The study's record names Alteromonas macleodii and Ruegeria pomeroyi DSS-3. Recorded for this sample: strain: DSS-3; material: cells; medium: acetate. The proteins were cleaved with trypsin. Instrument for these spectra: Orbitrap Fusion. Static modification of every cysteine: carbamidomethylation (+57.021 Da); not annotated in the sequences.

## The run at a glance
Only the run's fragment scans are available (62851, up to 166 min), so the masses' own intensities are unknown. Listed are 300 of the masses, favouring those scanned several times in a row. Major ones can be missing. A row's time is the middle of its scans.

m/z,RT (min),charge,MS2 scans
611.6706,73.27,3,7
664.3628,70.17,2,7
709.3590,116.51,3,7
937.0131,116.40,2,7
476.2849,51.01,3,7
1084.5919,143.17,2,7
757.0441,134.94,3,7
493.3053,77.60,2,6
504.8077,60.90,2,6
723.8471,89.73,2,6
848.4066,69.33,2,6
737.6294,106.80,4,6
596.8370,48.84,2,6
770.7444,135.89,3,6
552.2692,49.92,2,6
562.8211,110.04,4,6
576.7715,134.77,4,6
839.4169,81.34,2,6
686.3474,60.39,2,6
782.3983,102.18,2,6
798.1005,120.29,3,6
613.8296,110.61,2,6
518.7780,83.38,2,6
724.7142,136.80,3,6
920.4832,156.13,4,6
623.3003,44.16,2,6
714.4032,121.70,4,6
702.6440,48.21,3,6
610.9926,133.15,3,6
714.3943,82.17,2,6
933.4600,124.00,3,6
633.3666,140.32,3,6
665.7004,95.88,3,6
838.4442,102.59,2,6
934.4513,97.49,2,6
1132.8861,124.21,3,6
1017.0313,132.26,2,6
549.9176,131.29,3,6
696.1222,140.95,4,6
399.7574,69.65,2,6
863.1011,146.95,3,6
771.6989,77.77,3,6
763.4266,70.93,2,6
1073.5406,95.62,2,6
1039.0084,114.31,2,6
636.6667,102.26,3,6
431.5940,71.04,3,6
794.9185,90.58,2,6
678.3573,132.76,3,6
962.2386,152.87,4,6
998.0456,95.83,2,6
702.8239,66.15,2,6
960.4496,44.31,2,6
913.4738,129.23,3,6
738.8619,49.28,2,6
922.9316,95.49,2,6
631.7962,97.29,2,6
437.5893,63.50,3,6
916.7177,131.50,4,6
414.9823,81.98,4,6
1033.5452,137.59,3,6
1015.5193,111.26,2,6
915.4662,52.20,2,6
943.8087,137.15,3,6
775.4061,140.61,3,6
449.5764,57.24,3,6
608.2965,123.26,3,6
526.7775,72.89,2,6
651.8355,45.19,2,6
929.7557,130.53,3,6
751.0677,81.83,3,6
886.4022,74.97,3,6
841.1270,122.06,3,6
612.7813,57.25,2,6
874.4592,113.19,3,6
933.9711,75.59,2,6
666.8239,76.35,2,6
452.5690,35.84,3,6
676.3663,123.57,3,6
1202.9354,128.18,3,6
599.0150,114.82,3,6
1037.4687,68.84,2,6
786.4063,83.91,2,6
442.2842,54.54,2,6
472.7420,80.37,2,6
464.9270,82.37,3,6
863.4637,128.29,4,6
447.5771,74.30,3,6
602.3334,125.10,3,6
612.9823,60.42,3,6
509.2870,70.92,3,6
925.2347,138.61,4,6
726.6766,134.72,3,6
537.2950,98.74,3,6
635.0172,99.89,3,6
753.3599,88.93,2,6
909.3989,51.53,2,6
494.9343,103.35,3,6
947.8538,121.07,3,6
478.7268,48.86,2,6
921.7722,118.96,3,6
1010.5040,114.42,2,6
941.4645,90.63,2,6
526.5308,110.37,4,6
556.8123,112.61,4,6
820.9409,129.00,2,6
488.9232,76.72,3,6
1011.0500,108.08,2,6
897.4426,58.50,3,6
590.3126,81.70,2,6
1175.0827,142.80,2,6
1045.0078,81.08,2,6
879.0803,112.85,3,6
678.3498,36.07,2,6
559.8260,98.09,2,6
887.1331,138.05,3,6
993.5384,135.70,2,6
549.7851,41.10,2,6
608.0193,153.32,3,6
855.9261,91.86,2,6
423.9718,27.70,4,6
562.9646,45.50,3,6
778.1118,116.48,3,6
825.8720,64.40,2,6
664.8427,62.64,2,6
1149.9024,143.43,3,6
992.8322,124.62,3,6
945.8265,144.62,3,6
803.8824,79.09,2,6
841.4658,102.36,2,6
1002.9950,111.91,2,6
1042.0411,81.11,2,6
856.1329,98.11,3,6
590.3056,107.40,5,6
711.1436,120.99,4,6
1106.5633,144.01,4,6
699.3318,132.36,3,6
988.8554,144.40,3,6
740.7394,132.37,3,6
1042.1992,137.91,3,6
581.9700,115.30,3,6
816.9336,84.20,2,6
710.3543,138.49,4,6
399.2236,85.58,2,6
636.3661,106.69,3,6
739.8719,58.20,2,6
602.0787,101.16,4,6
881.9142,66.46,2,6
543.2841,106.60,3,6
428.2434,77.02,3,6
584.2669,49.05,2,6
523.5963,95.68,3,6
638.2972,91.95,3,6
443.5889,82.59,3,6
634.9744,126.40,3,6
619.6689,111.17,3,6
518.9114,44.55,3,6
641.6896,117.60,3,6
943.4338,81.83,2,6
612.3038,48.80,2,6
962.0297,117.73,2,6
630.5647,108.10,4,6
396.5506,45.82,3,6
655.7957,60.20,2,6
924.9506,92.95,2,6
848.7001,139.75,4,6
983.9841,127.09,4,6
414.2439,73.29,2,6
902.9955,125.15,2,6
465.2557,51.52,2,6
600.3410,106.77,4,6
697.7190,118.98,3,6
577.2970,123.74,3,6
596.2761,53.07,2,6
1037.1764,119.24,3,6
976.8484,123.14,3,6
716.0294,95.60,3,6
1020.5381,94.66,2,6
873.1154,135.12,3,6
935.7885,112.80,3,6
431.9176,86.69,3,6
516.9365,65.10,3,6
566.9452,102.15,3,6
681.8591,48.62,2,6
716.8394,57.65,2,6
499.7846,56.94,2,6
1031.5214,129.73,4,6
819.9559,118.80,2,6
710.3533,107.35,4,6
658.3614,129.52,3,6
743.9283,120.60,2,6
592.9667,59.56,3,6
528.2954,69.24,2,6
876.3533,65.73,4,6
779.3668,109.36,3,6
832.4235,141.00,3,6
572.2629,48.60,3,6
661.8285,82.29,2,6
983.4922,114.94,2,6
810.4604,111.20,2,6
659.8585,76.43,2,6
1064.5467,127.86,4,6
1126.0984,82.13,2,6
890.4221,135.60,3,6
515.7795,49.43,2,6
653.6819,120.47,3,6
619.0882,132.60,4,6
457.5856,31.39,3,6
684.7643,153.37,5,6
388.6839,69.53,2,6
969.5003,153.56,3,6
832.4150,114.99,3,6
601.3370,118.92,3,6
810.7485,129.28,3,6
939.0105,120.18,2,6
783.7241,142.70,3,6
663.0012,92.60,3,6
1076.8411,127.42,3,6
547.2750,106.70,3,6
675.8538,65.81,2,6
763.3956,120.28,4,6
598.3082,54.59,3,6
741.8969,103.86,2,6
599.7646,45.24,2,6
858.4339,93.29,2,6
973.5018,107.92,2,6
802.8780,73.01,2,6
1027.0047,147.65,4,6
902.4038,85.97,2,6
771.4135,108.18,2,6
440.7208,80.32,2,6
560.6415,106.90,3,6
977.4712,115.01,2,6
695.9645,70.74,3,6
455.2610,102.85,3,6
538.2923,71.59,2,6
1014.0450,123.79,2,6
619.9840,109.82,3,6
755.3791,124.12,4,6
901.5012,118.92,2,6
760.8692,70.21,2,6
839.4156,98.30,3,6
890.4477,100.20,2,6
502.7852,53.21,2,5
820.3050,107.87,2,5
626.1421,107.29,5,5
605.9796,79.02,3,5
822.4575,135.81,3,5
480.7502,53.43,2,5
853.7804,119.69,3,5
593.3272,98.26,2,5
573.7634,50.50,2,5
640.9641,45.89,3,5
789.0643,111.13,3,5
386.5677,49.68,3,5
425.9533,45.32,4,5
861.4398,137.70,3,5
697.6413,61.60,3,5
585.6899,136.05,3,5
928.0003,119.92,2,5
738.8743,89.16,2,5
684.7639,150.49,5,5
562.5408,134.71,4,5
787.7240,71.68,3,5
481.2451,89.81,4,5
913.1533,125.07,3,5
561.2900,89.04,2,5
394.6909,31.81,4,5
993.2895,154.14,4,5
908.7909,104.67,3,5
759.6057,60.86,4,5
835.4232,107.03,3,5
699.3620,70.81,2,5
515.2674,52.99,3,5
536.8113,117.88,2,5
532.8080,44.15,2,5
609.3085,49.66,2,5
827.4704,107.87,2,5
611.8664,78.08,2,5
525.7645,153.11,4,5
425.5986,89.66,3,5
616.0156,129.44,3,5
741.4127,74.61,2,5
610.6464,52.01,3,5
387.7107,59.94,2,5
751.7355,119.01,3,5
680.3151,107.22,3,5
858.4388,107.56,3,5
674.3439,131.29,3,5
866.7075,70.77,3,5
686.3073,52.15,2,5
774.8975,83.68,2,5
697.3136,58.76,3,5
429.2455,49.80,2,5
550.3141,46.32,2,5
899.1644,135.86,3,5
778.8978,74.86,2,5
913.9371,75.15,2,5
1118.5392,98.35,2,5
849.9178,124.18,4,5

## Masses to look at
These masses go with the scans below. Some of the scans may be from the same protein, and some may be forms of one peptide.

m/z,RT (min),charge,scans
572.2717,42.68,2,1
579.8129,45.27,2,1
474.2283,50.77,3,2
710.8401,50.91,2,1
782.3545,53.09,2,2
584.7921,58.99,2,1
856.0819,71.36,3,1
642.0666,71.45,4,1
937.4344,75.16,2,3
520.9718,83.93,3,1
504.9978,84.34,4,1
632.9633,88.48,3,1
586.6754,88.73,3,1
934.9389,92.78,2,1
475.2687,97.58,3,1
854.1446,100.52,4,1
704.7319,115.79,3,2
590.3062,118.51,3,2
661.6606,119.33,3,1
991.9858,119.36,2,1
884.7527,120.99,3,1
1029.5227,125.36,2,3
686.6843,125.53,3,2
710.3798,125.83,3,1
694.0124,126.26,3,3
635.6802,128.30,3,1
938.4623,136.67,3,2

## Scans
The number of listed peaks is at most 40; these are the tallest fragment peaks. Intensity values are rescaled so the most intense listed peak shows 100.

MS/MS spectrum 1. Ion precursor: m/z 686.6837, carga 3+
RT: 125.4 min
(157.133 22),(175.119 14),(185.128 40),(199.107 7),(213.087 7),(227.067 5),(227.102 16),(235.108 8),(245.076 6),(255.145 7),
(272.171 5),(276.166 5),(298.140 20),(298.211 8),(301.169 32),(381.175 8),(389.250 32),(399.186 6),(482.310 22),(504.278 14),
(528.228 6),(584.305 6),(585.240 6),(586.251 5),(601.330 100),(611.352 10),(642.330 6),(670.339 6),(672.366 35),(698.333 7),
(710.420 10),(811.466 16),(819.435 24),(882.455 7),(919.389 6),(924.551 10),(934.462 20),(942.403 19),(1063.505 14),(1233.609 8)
Ions assigned:
157.133,a2
175.119,y1
185.128,b2
199.107,int PE-CO
213.087,int PD
227.067,int ED-H2O
227.102,int PE
245.076,int ED
276.166,y2
298.140,int PEA
298.211,b3
301.169,y5(2+)
389.250,y3
399.186,int PEAT
504.278,y4
528.228,int PEATE
584.305,y5-NH3
601.330,y5
672.366,y6
819.435,y7
882.455,b9
934.462,y8
1063.505,y9
1233.609,y11
ID: ALLPEATEGLEDFAPDLTR
Probability: 99%
Other candidates: none
Source protein: Hydrolase, alpha/beta fold family (SPO1258, Q5LU02)

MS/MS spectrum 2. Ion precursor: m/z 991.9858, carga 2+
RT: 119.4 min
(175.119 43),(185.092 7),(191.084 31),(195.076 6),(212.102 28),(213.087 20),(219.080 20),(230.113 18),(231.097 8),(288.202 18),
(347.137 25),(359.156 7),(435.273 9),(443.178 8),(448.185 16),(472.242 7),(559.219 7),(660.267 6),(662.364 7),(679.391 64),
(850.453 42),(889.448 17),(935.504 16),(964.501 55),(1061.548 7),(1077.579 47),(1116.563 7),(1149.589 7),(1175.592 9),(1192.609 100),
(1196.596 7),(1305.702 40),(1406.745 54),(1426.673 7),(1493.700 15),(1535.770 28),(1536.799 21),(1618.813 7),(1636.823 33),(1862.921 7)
Ions assigned:
175.119,y1
191.084,a2
212.102,int NP
213.087,int TE-H2O
219.080,b2
230.113,int QT
231.097,int TE
288.202,y2
347.137,b3
359.156,int QTE
435.273,y3
448.185,b4
559.219,b5-H2O
660.267,b6-H2O
662.364,y5-NH3
679.391,y5
850.453,y7
964.501,y8
1077.579,y9
1175.592,y10-NH3
1192.609,y10
1305.702,y11
1406.745,y12
1535.770,y13
1618.813,y14-H2O
1636.823,y14
ID: SMQTETIDLNGNPFFLR
Probability: 99%
Other candidates: none
Source protein: Hydrolase, alpha/beta fold family (SPO1258, Q5LU02)

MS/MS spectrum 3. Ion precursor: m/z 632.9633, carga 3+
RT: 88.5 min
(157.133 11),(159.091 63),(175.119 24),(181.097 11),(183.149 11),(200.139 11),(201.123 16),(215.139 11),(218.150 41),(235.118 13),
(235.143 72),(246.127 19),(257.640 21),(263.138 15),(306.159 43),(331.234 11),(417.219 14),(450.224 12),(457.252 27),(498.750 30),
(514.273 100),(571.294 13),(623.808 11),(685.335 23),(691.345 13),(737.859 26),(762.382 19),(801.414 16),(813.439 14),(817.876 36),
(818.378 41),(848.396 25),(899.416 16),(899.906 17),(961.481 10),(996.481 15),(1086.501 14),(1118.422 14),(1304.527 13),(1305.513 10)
Ions assigned:
159.091,imm. W
200.139,y2-H2O
201.123,y2-NH3
218.150,y2
235.143,a2
263.138,b2
331.234,y3
623.808,y10(2+)
737.859,y12(2+)
817.876,y13(2+)
818.378,y13(2+) 13C
899.416,y14(2+)
ID: VYCLDEAERDEWLAK
Probability: 90%
Other candidates: none
Source protein: DNA topoisomerase 4 subunit B (parE, Q5LU07)

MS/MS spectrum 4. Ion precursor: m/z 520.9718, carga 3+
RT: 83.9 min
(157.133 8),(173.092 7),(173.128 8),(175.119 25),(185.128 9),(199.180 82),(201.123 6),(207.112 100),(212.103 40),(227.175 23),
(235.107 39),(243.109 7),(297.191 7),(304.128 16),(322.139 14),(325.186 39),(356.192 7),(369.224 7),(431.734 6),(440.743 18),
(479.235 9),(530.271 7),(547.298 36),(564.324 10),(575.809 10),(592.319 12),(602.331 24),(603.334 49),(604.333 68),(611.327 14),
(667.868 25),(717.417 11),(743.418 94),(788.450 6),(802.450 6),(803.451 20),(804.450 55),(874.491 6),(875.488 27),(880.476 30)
Ions assigned:
175.119,y1
199.180,a2
227.175,b2
243.109,int ANG
356.192,int IANG
440.743,y7(2+)
530.271,y4-NH3
547.298,y4
575.809,y10(2+)
611.327,y11(2+)
667.868,y12(2+)
743.418,y6
880.476,y7
ID: LIIANGVHPVPFQR
Probability: 99%
Other candidates: none
Source protein: Hydrolase, alpha/beta fold family (SPO1258, Q5LU02)

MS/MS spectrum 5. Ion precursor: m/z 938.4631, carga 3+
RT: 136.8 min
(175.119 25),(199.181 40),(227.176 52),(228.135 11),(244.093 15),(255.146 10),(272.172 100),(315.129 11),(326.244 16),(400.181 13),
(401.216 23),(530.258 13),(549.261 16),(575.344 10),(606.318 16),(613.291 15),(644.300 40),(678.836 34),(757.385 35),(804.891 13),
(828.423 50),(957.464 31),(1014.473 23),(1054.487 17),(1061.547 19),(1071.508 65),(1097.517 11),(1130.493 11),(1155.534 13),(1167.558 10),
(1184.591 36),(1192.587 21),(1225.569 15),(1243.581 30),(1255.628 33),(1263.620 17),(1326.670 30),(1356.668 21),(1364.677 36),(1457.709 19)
Ions assigned:
175.119,y1
199.181,a2
227.176,b2
228.135,int LN
244.093,int NE
255.146,y2-NH3
272.172,y2
315.129,int NEA
326.244,b3
401.216,y3
530.258,y4
644.300,y5
757.385,y6
828.423,y7
1014.473,b11
1054.487,y9-NH3
1071.508,y9
1097.517,b12-H2O
1167.558,y10-NH3
1184.591,y10
1225.569,b13-H2O
1243.581,b13
1255.628,y11
1326.670,y12
1356.668,b14
1457.709,y13
ID: IIVGDGEGDTGTQLMAALNEALNEEPR
Probability: 90%
Other candidates: none
Source protein: Glutamine amidotransferase domain-containing protein (SPO0136, Q5LWT1)
Likely interfering peptide: VADNITAMSDGNLTVDLK, 2+, precursor 938.97. Ions: b4 400.181, y5 575.344, y10 1061.547, y11 1192.587, y12 1263.620, y13 1364.677

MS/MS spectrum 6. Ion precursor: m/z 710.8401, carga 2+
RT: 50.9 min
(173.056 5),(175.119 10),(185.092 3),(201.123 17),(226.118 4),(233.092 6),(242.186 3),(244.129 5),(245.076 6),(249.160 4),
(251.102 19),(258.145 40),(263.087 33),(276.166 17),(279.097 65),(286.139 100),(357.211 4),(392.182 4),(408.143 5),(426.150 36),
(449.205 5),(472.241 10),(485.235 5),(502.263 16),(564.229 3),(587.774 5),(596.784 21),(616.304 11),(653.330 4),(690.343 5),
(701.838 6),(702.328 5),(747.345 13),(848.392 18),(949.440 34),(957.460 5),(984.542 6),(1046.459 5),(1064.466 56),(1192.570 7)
Ions assigned:
175.119,y1
201.123,a2
242.186,int LK
244.129,int KD
276.166,y2
357.211,b3
472.241,b4
485.235,y4-NH3
502.263,y4
587.774,y10-H2O(2+)
596.784,y10(2+)
616.304,y5
653.330,y11(2+)
701.838,precursor-H2O(2+)
702.328,precursor-NH3(2+)
747.345,y6
848.392,y7
949.440,y8
1046.459,y9-H2O
1064.466,y9
1192.570,y10
ID: DLKDTTMNPETR
Probability: 99%
Other candidates: none
Source protein: DNA topoisomerase 4 subunit B (parE, Q5LU07)

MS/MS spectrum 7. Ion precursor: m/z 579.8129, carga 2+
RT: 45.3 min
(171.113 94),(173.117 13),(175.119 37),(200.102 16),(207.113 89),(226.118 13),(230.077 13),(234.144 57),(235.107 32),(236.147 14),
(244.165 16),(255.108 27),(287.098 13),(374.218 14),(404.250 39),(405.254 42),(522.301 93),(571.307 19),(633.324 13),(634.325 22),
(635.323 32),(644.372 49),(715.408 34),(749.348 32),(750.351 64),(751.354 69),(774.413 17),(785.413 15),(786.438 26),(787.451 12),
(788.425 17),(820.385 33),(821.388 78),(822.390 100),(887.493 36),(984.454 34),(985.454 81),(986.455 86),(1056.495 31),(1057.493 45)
Ions assigned:
175.119,y1
255.108,b2-NH3
374.218,y3
522.301,y9(2+)
571.307,precursor-NH3(2+)
774.413,y7
785.413,b7
887.493,y8
ID: DRLATVEAQR
Probability: 99%
Other candidates: none
Source protein: DNA topoisomerase 4 subunit B (parE, Q5LU07)

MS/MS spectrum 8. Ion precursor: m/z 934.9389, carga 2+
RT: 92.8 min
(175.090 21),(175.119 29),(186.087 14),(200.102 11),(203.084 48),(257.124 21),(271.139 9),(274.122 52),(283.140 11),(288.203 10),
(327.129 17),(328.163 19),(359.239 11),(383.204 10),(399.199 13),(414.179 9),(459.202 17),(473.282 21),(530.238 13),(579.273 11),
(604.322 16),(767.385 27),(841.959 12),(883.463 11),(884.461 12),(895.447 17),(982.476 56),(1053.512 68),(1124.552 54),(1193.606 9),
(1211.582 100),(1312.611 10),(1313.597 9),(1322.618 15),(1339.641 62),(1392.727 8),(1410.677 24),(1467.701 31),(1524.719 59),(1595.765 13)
Ions assigned:
175.090,a2
175.119,y1
186.087,int NA
200.102,int AQ
203.084,b2
257.124,int GAQ
274.122,b3
288.203,y2
359.239,y3
459.202,b6
473.282,y4
530.238,b7
604.322,y5
767.385,y6
895.447,y7
982.476,y8
1053.512,y9
1124.552,y10
1211.582,y11
1322.618,y12-NH3
1339.641,y12
1410.677,y13
1467.701,y14
1524.719,y15
1595.765,y16
ID: AMAAGGAQSAASQYMNALR
Probability: 99%
Other candidates: none
Source protein: Hydrolase, alpha/beta fold family (SPO1258, Q5LU02)

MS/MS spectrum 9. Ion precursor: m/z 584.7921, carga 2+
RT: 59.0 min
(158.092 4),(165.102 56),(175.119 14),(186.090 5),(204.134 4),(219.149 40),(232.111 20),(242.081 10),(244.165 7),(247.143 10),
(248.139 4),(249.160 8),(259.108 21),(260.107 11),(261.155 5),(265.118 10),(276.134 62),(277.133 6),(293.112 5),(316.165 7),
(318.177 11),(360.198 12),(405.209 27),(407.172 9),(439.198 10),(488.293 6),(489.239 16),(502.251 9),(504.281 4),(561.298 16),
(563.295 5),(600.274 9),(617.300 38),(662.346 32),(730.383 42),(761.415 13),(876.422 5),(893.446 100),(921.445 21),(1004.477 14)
Ions assigned:
158.092,y1-NH3
175.119,y1
248.139,a2
259.108,b2-NH3
276.134,b2
360.198,y3
439.198,b3
489.239,y4
502.251,y8-H2O(2+)
600.274,y5-NH3
617.300,y5
730.383,y6
876.422,y7-NH3
893.446,y7
1004.477,y8-NH3
ID: FQYIQENAR
Probability: 99%
Other candidates: none
Source protein: DNA topoisomerase 4 subunit B (parE, Q5LU07)
Likely interfering peptide: FVCVTGVSGGGK, 2+, precursor 584.29. Ions: y2 204.134, b2 247.143, y3 261.155, y4 318.177, y5 405.209, b3 407.172, y7 561.298, y8 662.346, y9 761.415, y10 921.445

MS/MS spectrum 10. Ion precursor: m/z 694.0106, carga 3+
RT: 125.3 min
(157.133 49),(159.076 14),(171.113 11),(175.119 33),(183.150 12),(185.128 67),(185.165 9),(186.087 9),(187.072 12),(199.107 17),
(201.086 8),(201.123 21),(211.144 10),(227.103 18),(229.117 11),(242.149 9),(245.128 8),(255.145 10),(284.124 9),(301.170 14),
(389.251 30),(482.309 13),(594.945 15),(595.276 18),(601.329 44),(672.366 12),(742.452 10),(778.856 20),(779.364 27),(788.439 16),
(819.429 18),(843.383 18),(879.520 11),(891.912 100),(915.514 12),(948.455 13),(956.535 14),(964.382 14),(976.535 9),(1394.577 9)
Against scan 1, this peptide measures about 21.98 Da heavier. Recurring here: scan 1's b2, y1, y3, y5, y5(2+), y6 and y7.
Ions assigned:
157.133,a2
171.113,int GL
175.119,y1
183.150,int LP-CO
185.128,b2
199.107,int PE-CO
201.086,int EA
201.123,int DL-CO
211.144,int LP
227.103,int PE
229.117,int DL
284.124,int APD
301.170,y5(2+)
389.251,y3
594.945,y16(3+)
595.276,y16(3+) 13C
601.329,y5
672.366,y6
778.856,y14(2+)
779.364,y14(2+) 13C
819.429,y7
843.383,y15(2+)
891.912,y16(2+)
948.455,y17(2+)
ID: ALLPEATEGLEDFAPDLTR plus a sodium ion in place of a proton (+21.982 Da), site not determined
Probability: 90%
Other candidates: none
Source protein: Hydrolase, alpha/beta fold family (SPO1258, Q5LU02)

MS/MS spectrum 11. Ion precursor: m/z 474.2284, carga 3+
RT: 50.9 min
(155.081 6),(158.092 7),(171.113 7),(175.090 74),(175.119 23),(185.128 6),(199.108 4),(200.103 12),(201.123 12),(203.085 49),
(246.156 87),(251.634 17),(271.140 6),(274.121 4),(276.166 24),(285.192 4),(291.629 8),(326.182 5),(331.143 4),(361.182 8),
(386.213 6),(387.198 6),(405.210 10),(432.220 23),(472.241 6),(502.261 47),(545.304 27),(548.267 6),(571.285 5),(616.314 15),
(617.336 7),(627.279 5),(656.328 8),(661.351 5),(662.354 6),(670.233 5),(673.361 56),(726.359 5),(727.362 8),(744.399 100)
Same neutral mass as scan 6, in a different charge state and at about the same time. Recurring here: that scan's b4, y1, y2 and y4.
Ions assigned:
158.092,y1-NH3
175.119,y1
201.123,a2
251.634,y4(2+)
276.166,y2
387.198,y3-H2O
405.210,y3
472.241,b4
502.261,y4
656.328,b6-H2O
ID: DLKDTTMNPETR
Probability: 99%
Other candidates: none
Source protein: DNA topoisomerase 4 subunit B (parE, Q5LU07)
Likely interfering peptide: AMAGALADAR, 2+, precursor 473.74. Ions: b2 203.085, y2 246.156, b3 274.121, b4 331.143, y3 361.182, y4 432.220, y5 545.304, y7 673.361, y8 744.399

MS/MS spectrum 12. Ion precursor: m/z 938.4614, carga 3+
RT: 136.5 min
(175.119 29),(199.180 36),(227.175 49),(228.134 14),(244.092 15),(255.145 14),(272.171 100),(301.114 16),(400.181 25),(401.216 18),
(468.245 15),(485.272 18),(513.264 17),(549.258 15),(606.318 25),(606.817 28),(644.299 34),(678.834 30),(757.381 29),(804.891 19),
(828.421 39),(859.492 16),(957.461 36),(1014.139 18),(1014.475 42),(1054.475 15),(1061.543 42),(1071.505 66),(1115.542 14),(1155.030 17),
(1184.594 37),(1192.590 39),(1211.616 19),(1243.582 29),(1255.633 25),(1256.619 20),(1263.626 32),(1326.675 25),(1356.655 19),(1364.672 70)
The same precursor as scan 5 and at about the same time. Recurring here: scan 5's y3, y5, y6, y7, y9, y10, y11 and y12.
Ions assigned:
175.119,y1
199.180,a2
227.175,b2
228.134,int LN
244.092,int NE
255.145,y2-NH3
272.171,y2
401.216,y3
644.299,y5
757.381,y6
828.421,y7
957.461,b10
1014.475,b11
1054.475,y9-NH3
1071.505,y9
1115.542,b12
1184.594,y10
1243.582,b13
1255.633,y11
1326.675,y12
1356.655,b14
ID: IIVGDGEGDTGTQLMAALNEALNEEPR
Probability: 99%
Other candidates: none
Source protein: Glutamine amidotransferase domain-containing protein (SPO0136, Q5LWT1)
Likely interfering peptide: VADNITAMSDGNLTVDLK, 2+, precursor 938.97. Ions: b4 400.181, b5 513.264, y8 859.492, y10 1061.543, y11 1192.590, y12 1263.626, y13 1364.672

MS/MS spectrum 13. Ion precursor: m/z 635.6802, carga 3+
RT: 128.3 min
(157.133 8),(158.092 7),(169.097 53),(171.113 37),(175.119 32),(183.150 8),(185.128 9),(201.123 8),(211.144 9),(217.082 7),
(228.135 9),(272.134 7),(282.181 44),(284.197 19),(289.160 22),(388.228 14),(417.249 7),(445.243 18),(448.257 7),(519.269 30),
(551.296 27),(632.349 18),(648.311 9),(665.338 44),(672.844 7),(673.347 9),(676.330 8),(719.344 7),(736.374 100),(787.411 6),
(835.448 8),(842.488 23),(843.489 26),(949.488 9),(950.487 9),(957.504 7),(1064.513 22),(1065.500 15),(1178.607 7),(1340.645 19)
Ions assigned:
157.133,int AI-CO
158.092,y1-NH3
169.097,int PA
171.113,b2
175.119,y1
183.150,int LP-CO
185.128,int AI
211.144,int LP
272.134,y2-NH3
282.181,int LPA
284.197,b3
289.160,y2
388.228,y3
445.243,int PAIY
551.296,y4
648.311,y5-NH3
665.338,y5
719.344,y6-NH3
736.374,y6
835.448,y7
949.488,y8
950.487,y8 13C
1064.513,y9
1340.645,y11
ID: GILPAIYLDNVANYVNR
Probability: 99%
Other candidates: none
Source protein: Glutamine amidotransferase domain-containing protein (SPO0136, Q5LWT1)

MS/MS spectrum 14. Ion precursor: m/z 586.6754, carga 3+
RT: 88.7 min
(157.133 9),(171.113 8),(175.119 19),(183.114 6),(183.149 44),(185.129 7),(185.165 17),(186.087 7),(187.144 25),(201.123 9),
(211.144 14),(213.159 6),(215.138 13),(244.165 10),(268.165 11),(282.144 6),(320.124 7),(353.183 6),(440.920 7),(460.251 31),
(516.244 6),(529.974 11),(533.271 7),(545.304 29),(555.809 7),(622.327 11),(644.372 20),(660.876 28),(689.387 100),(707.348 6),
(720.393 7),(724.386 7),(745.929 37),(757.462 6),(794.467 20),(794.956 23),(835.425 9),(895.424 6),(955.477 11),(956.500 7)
Ions assigned:
171.113,b2
175.119,y1
268.165,b3
529.974,y15(3+)
555.809,y10(2+)
660.876,y12(2+)
689.387,y13(2+)
724.386,y7-NH3
745.929,y14(2+)
ID: GLPLGPIQQIGAAPNRR
Probability: 90%
Other candidates: none
Source protein: DNA topoisomerase 4 subunit B (parE, Q5LU07)

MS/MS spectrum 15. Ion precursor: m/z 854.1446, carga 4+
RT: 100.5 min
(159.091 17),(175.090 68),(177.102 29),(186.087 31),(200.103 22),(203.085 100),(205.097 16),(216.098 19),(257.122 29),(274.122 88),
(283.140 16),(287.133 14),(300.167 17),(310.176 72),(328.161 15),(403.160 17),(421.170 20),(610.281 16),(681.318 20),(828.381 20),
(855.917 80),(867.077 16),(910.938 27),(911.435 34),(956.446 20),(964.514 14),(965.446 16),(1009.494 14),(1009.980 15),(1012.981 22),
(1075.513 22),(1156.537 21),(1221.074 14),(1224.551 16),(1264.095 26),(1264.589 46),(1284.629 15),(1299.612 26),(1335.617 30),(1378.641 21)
Ions assigned:
175.090,a2
186.087,int NA
200.103,int AQ
203.085,b2
216.098,int QS
257.122,int GAQ
274.122,b3
287.133,int AQS
310.176,y2
610.281,y5
681.318,y6
828.381,y7
965.446,y8
1009.494,y18(2+)
1009.980,b21(2+)
1156.537,y20(2+)
1264.095,y22(2+)
1264.589,y22(2+) 13C
1299.612,y23(2+)
1378.641,y25(2+)
ID: AMAAGGAQSAASQYMNALRAPEATEHFAANDYK
Probability: 90%
Other candidates: none
Source protein: Hydrolase, alpha/beta fold family (SPO1258, Q5LU02)

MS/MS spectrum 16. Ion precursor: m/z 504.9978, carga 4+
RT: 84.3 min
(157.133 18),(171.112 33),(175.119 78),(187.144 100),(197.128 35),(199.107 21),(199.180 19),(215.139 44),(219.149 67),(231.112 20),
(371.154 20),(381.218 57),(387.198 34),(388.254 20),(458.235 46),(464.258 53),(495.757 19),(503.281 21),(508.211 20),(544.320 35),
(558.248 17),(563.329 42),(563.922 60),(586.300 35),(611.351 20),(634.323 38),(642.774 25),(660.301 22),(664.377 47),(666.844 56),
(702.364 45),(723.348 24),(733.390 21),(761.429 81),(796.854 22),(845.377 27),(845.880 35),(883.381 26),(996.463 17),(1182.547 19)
Ions assigned:
175.119,y1
187.144,a2
197.128,b2-H2O
215.139,b2
371.154,int PGTD
387.198,y3
458.235,y4
508.211,int PGTDH
563.922,y14(3+)
660.301,y10(2+)
723.348,y6
796.854,y13(2+)
845.377,y14(2+)
845.880,y14(2+) 13C
883.381,y7
996.463,y8
1182.547,y9
ID: ITIPGTDHWLCHQAPDR
Probability: 99%
Other candidates: none
Source protein: Hydrolase, alpha/beta fold family (SPO1258, Q5LU02)
Likely interfering peptide: FVPTVFAAR, 2+, precursor 504.29. Ions: y4 464.258, y5 563.329, y6 664.377, y7 761.429

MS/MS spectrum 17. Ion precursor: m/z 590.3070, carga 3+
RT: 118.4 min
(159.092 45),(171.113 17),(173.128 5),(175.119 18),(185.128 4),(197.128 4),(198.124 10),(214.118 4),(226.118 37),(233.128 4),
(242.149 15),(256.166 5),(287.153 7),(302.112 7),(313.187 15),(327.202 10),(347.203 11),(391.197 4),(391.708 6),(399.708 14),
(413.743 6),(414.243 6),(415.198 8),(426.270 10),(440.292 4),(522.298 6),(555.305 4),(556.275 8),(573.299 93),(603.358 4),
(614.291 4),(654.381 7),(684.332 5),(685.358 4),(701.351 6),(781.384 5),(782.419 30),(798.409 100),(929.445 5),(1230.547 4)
Ions assigned:
159.092,imm. W
171.113,b2
175.119,y1
185.128,int AI
198.124,int PQ-CO
214.118,int AAA
226.118,int PQ
242.149,b3
256.166,int AAI
287.153,y5(2+)
302.112,int DW
313.187,b4
327.202,int AAAI
347.203,y3
391.197,y7-NH3(2+)
399.708,y7(2+)
415.198,int LDW
426.270,b5
556.275,y5-NH3
573.299,y5
654.381,b7
684.332,y6-NH3
701.351,y6
781.384,y7-NH3
798.409,y7
929.445,y8
1230.547,y10
ID: VAAAILDWMPQPETAR
Probability: 99%
Other candidates: none
Source protein: Hydrolase, alpha/beta fold family (SPO1258, Q5LU02)

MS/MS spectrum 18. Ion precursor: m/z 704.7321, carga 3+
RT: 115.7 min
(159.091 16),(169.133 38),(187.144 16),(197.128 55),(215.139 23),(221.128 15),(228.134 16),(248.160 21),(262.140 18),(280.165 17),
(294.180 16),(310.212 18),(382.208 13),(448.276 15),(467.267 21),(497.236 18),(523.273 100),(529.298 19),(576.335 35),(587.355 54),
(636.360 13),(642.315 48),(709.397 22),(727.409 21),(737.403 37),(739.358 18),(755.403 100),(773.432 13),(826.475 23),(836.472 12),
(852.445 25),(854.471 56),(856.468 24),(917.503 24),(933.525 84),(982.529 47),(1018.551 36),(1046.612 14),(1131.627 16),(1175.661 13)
Ions assigned:
187.144,a2
197.128,b2-H2O
215.139,b2
262.140,y5(2+)
310.212,b3-H2O
382.208,int PVGQ
467.267,y9(2+)
497.236,int PVGQD
523.273,y5
636.360,y6
737.403,y7
836.472,y8
933.525,y9
1046.612,y10
1175.661,y11
ID: LTLPVGQDLELPVTLPHGGR
Probability: 90%
Other candidates: none
Source protein: Glutamine amidotransferase domain-containing protein (SPO0136, Q5LWT1)

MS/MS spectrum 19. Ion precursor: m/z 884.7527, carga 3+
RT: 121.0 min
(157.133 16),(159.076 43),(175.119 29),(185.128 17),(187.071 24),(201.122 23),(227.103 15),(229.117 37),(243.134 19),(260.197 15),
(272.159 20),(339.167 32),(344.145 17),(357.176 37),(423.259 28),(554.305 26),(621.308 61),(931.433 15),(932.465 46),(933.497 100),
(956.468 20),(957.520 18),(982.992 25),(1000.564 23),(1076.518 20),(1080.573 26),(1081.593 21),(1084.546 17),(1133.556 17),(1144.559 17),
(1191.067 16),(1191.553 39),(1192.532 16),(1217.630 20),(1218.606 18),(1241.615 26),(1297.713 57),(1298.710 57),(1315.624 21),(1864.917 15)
Ions assigned:
159.076,b2
260.197,y2
272.159,b3
344.145,int IDD
357.176,int GLAD
423.259,y3
932.465,y17(2+)
933.497,y9
982.992,y18(2+)
1080.573,y10
1217.630,y11
ID: SAIDDGETPTEATFHFPGGLADYLK
Probability: 90%
Other candidates: none
Source protein: DNA topoisomerase 4 subunit B (parE, Q5LU07)

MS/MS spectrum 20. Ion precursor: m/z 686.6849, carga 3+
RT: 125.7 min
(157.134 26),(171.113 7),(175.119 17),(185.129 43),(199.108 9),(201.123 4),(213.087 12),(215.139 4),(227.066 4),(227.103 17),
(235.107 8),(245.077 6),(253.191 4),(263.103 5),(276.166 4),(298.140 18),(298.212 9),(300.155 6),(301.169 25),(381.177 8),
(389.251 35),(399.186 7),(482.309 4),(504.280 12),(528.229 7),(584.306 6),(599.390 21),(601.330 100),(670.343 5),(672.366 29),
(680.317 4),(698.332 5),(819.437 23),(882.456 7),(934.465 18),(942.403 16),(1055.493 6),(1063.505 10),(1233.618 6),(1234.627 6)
The same precursor as scan 1 and at about the same time. The peaks in common include that scan's y4, y5, y5(2+), y6, y7, y8, y9 and y11.
Ions assigned:
157.134,a2
171.113,int GL
175.119,y1
185.129,b2
199.108,int PE-CO
213.087,int PD
215.139,int LT
227.066,int ED-H2O
227.103,int PE
235.107,int DF-CO
245.077,int ED
263.103,int DF
276.166,y2
298.140,int PEA
298.212,b3
300.155,int EGL
301.169,y5(2+)
389.251,y3
399.186,int PEAT
504.280,y4
528.229,int PEATE
584.306,y5-NH3
601.330,y5
672.366,y6
819.437,y7
882.456,b9
934.465,y8
1063.505,y9
1233.618,y11
1234.627,y11 13C
ID: ALLPEATEGLEDFAPDLTR
Probability: 99%
Other candidates: none
Source protein: Hydrolase, alpha/beta fold family (SPO1258, Q5LU02)

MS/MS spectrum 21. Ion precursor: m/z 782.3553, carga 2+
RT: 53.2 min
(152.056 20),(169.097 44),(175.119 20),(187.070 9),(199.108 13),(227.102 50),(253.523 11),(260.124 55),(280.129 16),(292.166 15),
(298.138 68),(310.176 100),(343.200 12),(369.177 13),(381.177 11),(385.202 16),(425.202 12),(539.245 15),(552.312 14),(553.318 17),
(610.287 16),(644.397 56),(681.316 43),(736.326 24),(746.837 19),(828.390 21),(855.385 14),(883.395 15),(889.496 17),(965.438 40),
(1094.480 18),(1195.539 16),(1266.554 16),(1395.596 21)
Relative to scan 15, the neutral mass is about 1849.85 Da lighter. Shared peaks include that scan's y2, y5, y6, y7 and y8.
Ions assigned:
169.097,b2
199.108,int PE-CO
227.102,int PE
280.129,b3-H2O
292.166,y2-H2O
298.138,b3
310.176,y2
369.177,b4
425.202,y3
539.245,y4
610.287,y5
681.316,y6
736.326,b7
746.837,y13(2+)
828.390,y7
883.395,b8
965.438,y8
1094.480,y9
1195.539,y10
1266.554,y11
1395.596,y12
ID: APEATEHFAANDYK
Probability: 99%
Other candidates: none
Source protein: Hydrolase, alpha/beta fold family (SPO1258, Q5LU02)

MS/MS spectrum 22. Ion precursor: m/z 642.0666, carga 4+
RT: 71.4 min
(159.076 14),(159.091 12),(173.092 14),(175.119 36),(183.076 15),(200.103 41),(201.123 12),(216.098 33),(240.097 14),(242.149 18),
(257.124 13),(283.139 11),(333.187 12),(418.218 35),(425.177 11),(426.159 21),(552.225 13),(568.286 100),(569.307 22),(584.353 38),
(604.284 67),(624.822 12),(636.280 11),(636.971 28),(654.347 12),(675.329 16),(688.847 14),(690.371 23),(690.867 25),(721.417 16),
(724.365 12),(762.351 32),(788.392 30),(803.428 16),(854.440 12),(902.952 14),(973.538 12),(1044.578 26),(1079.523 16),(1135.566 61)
Ions assigned:
159.091,imm. W
175.119,y1
183.076,b2-NH3
200.103,b2
216.098,int SAG
418.218,y3
604.284,y5
675.329,y6
688.847,b13(2+)
724.365,b14(2+)
762.351,y7
788.392,b15(2+)
1079.523,b10
ID: AQVTEEGARHPVTAQLDSAGEWGR
Probability: 90%
Other candidates: none
Source protein: Glutamine amidotransferase domain-containing protein (SPO0136, Q5LWT1)

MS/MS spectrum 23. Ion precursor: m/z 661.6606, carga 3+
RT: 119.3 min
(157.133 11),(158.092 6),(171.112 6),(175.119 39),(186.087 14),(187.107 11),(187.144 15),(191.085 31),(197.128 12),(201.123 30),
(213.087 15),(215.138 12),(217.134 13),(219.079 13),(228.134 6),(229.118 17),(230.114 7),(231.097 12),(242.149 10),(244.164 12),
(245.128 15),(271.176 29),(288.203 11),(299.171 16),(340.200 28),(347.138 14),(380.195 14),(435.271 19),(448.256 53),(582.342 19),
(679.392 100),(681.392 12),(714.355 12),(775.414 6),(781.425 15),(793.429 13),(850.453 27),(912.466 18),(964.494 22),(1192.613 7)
Same neutral mass as scan 2, in a different charge state and at about the same time. The peaks in common include scan 2's b3, y1, y2, y3, y5, y7, y8 and y10.
Ions assigned:
158.092,y1-NH3
175.119,y1
187.144,int TI-CO
191.085,a2
197.128,int TI-H2O
201.123,int ID-CO
213.087,int TE-H2O
215.138,int TI
217.134,int PF-CO
219.079,b2
228.134,int LN
229.118,int ID
230.114,int QT
231.097,int TE
245.128,int PF
271.176,y2-NH3
288.203,y2
340.200,y5(2+)
347.138,b3
435.271,y3
582.342,y4
679.392,y5
793.429,y6
850.453,y7
964.494,y8
1192.613,y10
ID: SMQTETIDLNGNPFFLR
Probability: 99%
Other candidates: none
Source protein: Hydrolase, alpha/beta fold family (SPO1258, Q5LU02)
Likely interfering peptide: AGGLLMYGIPGFK, 2+, precursor 662.36. Ions: b3 186.087, b4 299.171, y4 448.256, y7 781.425, y8 912.466

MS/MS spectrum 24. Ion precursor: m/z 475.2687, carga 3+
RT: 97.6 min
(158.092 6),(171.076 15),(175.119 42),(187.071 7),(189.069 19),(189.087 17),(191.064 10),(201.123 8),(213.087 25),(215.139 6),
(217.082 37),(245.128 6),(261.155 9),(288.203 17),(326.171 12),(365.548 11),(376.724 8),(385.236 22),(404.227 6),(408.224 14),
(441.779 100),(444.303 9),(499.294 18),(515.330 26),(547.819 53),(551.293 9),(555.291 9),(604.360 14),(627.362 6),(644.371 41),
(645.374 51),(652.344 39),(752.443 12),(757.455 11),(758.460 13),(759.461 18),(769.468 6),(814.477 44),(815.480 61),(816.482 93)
Ions assigned:
158.092,y1-NH3
175.119,y1
189.087,a2
217.082,b2
288.203,y2
326.171,int DLP
365.548,y9(3+)
376.724,y6-NH3(2+)
385.236,y6(2+)
441.779,y7(2+)
444.303,y3
499.294,y8(2+)
547.819,y9(2+)
604.360,y10(2+)
752.443,y6-NH3
769.468,y6
ID: TDLPDLPLDRLR
Probability: 99%
Other candidates: none
Source protein: Hydrolase, alpha/beta fold family (SPO1258, Q5LU02)
Likely interfering peptide: ADLPFFGGK, 2+, precursor 476.25. Ions: b2 187.071, y3 261.155, y4 408.224, y5 555.291, y6 652.344

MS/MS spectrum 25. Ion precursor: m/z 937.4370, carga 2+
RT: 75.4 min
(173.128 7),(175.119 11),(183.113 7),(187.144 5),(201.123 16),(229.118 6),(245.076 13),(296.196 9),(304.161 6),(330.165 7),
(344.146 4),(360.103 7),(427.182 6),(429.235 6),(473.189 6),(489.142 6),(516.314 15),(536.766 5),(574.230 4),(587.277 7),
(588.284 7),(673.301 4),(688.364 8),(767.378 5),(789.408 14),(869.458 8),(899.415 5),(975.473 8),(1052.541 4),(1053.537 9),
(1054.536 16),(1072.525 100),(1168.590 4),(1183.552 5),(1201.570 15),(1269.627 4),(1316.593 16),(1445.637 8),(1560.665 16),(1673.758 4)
Ions assigned:
173.128,a2
175.119,y1
183.113,b2-H2O
201.123,b2
229.118,int ID
245.076,int DE
296.196,b3-H2O
304.161,y2
330.165,int TID
360.103,int DED
429.235,b4
473.189,int IDED
516.314,y4
536.766,y10(2+)
673.301,b6
688.364,y6
789.408,y7
975.473,y9
1072.525,y10
1183.552,y11-H2O
1201.570,y11
1316.593,y12
1445.637,y13
1560.665,y14
1673.758,y15
ID: VTIDEDEPGETGDLVER
Probability: 99%
Other candidates: none
Source protein: DNA topoisomerase 4 subunit B (parE, Q5LU07)

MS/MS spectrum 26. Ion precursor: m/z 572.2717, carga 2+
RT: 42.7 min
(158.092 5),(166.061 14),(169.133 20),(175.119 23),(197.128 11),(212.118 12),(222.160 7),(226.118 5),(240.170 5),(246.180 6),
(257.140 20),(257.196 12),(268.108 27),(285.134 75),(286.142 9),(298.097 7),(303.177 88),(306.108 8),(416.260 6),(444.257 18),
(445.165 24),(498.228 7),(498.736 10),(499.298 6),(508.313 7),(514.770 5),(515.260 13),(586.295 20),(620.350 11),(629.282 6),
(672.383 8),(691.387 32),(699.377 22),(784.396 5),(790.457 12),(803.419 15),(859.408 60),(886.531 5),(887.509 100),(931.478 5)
Ions assigned:
158.092,y1-NH3
175.119,y1
257.140,a2
285.134,b2
298.097,int HC
303.177,y2
445.165,b3
498.228,y4-NH3
498.736,y8(2+)
515.260,y4
586.295,y5
629.282,b5
699.377,y6
859.408,y7
ID: FHCIAPDQR
Probability: 99%
Other candidates: none
Source protein: Hydrolase, alpha/beta fold family (SPO1258, Q5LU02)
Likely interfering peptide: KKPVAGFIAGR, 2+, precursor 572.35. Ions: b2 257.196, y4 416.260, y6 620.350, y7 691.387, y8 790.457, y9 887.509

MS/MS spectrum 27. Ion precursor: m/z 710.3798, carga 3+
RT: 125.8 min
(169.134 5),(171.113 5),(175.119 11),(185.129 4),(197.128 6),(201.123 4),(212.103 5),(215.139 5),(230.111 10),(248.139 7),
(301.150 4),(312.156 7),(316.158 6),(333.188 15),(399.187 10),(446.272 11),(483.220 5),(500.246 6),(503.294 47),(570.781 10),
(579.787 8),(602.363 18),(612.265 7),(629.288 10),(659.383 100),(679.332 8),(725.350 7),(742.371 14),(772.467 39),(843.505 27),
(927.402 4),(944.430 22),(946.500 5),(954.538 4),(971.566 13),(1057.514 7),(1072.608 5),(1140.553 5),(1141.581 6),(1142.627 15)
Ions assigned:
171.113,b2
175.119,y1
185.129,int AL
197.128,int LT-H2O
201.123,int IS
215.139,int LT
301.150,int TQA
316.158,y3-NH3
333.188,y3
446.272,y4
483.220,b5-NH3
500.246,b5
503.294,y5
602.363,y6
612.265,b6-NH3
629.288,b6
659.383,y7
725.350,b7-NH3
742.371,b7
772.467,y8
843.505,y9
927.402,b9-NH3
944.430,b9
954.538,y10-NH3
971.566,y10
1057.514,b10
1072.608,y11
1140.553,b11-H2O
ID: LGSNQEISDLTQALGVGLGTR
Probability: 99%
Other candidates: none
Source protein: DNA topoisomerase 4 subunit B (parE, Q5LU07)

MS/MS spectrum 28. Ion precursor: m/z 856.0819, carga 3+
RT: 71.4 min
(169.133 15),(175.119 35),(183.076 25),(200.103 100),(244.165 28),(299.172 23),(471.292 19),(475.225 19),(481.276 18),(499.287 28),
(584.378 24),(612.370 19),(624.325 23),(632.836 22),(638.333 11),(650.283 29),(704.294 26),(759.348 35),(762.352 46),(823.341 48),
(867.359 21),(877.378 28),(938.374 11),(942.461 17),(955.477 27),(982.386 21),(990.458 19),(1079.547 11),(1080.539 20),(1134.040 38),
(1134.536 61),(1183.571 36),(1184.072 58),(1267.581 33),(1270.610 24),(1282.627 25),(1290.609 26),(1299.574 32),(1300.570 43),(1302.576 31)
Ions assigned:
175.119,y1
183.076,b2-NH3
200.103,b2
299.172,b3
762.352,y7
877.378,y8
942.461,b9
990.458,y9
1134.040,y21(2+)
1134.536,y21(2+) 13C
1183.571,y22(2+)
1184.072,y22(2+) 13C
1290.609,y12
ID: AQVTEEGARHPVTAQLDSAGEWGR picked at isotope +1
Probability: 65%
Other candidates: AQVTEEGARHPVTAELGSADEWGR [25%]
Source protein: Glutamine amidotransferase domain-containing protein (SPO0136, Q5LWT1), if the peptide is right

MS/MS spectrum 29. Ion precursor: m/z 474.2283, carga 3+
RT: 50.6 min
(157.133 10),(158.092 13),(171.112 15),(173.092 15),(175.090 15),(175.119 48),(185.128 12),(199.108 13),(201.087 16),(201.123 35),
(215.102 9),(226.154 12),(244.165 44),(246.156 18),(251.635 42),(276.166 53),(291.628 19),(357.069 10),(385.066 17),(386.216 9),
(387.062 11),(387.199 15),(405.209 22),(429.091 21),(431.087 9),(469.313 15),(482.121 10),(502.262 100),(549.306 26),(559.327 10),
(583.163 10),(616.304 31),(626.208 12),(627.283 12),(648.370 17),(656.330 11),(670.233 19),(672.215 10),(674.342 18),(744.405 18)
The same precursor as scan 11 and at about the same time. The peaks in common include that scan's y1, y2, y3, y4 and y4(2+).
Ions assigned:
158.092,y1-NH3
175.119,y1
201.123,a2
251.635,y4(2+)
276.166,y2
387.199,y3-H2O
405.209,y3
502.262,y4
616.304,y5
656.330,b6-H2O
674.342,b6
ID: DLKDTTMNPETR
Probability: 99%
Other candidates: none
Source protein: DNA topoisomerase 4 subunit B (parE, Q5LU07)

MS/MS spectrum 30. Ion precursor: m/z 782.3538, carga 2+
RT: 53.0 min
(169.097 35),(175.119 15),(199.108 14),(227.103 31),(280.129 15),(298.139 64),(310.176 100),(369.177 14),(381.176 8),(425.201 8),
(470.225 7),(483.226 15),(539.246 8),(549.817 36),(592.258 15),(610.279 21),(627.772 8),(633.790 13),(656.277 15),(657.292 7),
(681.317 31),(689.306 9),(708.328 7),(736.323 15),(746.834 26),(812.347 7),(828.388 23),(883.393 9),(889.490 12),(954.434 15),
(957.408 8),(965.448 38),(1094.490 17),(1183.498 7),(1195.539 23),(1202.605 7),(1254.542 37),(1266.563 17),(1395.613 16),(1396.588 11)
The same precursor as scan 21 and at about the same time. Recurring here: scan 21's y6, y7, y8, y9, y10, y11, y12 and y13(2+).
Ions assigned:
169.097,b2
199.108,int PE-CO
227.103,int PE
280.129,b3-H2O
298.139,b3
310.176,y2
369.177,b4
425.201,y3
470.225,b5
483.226,y8(2+)
539.246,y4
610.279,y5
627.772,b12(2+)
633.790,y11(2+)
681.317,y6
689.306,y12-H2O(2+)
708.328,a7
736.323,b7
746.834,y13(2+)
828.388,y7
883.393,b8
954.434,b9
965.448,y8
1094.490,y9
1195.539,y10
1254.542,b12
1266.563,y11
1395.613,y12
ID: APEATEHFAANDYK
Probability: 99%
Other candidates: none
Source protein: Hydrolase, alpha/beta fold family (SPO1258, Q5LU02)

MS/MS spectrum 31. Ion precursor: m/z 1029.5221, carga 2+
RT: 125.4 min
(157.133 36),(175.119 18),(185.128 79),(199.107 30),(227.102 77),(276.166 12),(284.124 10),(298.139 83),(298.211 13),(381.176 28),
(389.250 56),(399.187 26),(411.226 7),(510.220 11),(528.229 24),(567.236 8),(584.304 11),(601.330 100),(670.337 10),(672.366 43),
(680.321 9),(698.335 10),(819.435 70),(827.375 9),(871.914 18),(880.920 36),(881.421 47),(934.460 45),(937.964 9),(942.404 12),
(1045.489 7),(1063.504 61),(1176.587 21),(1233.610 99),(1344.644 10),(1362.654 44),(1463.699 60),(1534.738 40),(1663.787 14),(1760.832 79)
Same neutral mass as scan 1, in a different charge state and at about the same time. Shared peaks include scan 1's y2, y3, y5, y6, y7, y8, y9 and y11.
Ions assigned:
157.133,a2
175.119,y1
185.128,b2
199.107,int PE-CO
227.102,int PE
276.166,y2
284.124,int APD
298.139,int PEA
298.211,b3
389.250,y3
399.187,int PEAT
411.226,int LPEA
528.229,int PEATE
584.304,y5-NH3
601.330,y5
672.366,y6
819.435,y7
871.914,y16-H2O(2+)
880.920,y16(2+)
881.421,y16(2+) 13C
934.460,y8
1045.489,y9-H2O
1063.504,y9
1176.587,y10
1233.610,y11
1344.644,y12-H2O
1362.654,y12
1463.699,y13
1534.738,y14
1663.787,y15
1760.832,y16
ID: ALLPEATEGLEDFAPDLTR
Probability: 99%
Other candidates: none
Source protein: Hydrolase, alpha/beta fold family (SPO1258, Q5LU02)

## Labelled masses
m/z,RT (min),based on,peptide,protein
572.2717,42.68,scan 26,FHCIAPDQR,"Hydrolase, alpha/beta fold family (Q5LU02)"
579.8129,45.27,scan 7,DRLATVEAQR,parE
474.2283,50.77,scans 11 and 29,DLKDTTMNPETR,parE
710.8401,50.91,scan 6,DLKDTTMNPETR,parE
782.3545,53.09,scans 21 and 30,APEATEHFAANDYK,"Hydrolase, alpha/beta fold family (Q5LU02)"
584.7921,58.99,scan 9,FQYIQENAR,parE
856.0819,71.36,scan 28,AQVTEEGARHPVTAQLDSAGEWGR picked at isotope +1 (uncertain),"Glutamine amidotransferase domain-containing protein (Q5LWT1), if the peptide is right"
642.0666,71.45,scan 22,AQVTEEGARHPVTAQLDSAGEWGR,Glutamine amidotransferase domain-containing protein (Q5LWT1)
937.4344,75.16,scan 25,VTIDEDEPGETGDLVER,parE
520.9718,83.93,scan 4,LIIANGVHPVPFQR,"Hydrolase, alpha/beta fold family (Q5LU02)"
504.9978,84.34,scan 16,ITIPGTDHWLCHQAPDR,"Hydrolase, alpha/beta fold family (Q5LU02)"
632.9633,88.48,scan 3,VYCLDEAERDEWLAK,parE
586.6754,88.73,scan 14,GLPLGPIQQIGAAPNRR,parE
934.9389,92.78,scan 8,AMAAGGAQSAASQYMNALR,"Hydrolase, alpha/beta fold family (Q5LU02)"
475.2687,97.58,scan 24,TDLPDLPLDRLR,"Hydrolase, alpha/beta fold family (Q5LU02)"
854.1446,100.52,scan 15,AMAAGGAQSAASQYMNALRAPEATEHFAANDYK,"Hydrolase, alpha/beta fold family (Q5LU02)"
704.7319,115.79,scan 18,LTLPVGQDLELPVTLPHGGR,Glutamine amidotransferase domain-containing protein (Q5LWT1)
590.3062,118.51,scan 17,VAAAILDWMPQPETAR,"Hydrolase, alpha/beta fold family (Q5LU02)"
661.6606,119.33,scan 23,SMQTETIDLNGNPFFLR,"Hydrolase, alpha/beta fold family (Q5LU02)"
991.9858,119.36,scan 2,SMQTETIDLNGNPFFLR,"Hydrolase, alpha/beta fold family (Q5LU02)"
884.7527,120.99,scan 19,SAIDDGETPTEATFHFPGGLADYLK,parE
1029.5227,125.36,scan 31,ALLPEATEGLEDFAPDLTR,"Hydrolase, alpha/beta fold family (Q5LU02)"
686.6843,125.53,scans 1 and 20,ALLPEATEGLEDFAPDLTR,"Hydrolase, alpha/beta fold family (Q5LU02)"
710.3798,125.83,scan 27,LGSNQEISDLTQALGVGLGTR,parE
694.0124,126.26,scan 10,ALLPEATEGLEDFAPDLTR with a sodium ion in place of a proton (+21.982 Da); the site is not settled,"Hydrolase, alpha/beta fold family (Q5LU02)"
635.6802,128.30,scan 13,GILPAIYLDNVANYVNR,Glutamine amidotransferase domain-containing protein (Q5LWT1)
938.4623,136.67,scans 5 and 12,IIVGDGEGDTGTQLMAALNEALNEEPR,Glutamine amidotransferase domain-containing protein (Q5LWT1)

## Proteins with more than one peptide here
- Scans 1, 2, 4, 8, 10, 15, 16, 17, 20, 21, 23, 24, 26, 30 and 31: 10 peptides of Hydrolase, alpha/beta fold family (SPO1258, Q5LU02). These scans cover residues 2-18, 52-60, 120-166, 222-233 and 248-299 of its 299 residues.
- Scans 3, 6, 7, 9, 11, 14, 19, 25, 27 and 29: 8 peptides of DNA topoisomerase 4 subunit B (parE, Q5LU07). These scans cover residues 157-173, 216-240, 354-363, 476-496, 558-572, 595-606, 611-627 and 637-645 of its 652 residues.
- Scans 5, 12, 13, 18 and 22: 4 peptides of Glutamine amidotransferase domain-containing protein (SPO0136, Q5LWT1). These scans cover residues 110-136, 227-246, 356-372 and 414-437 of its 681 residues. Scan 28 may belong here too.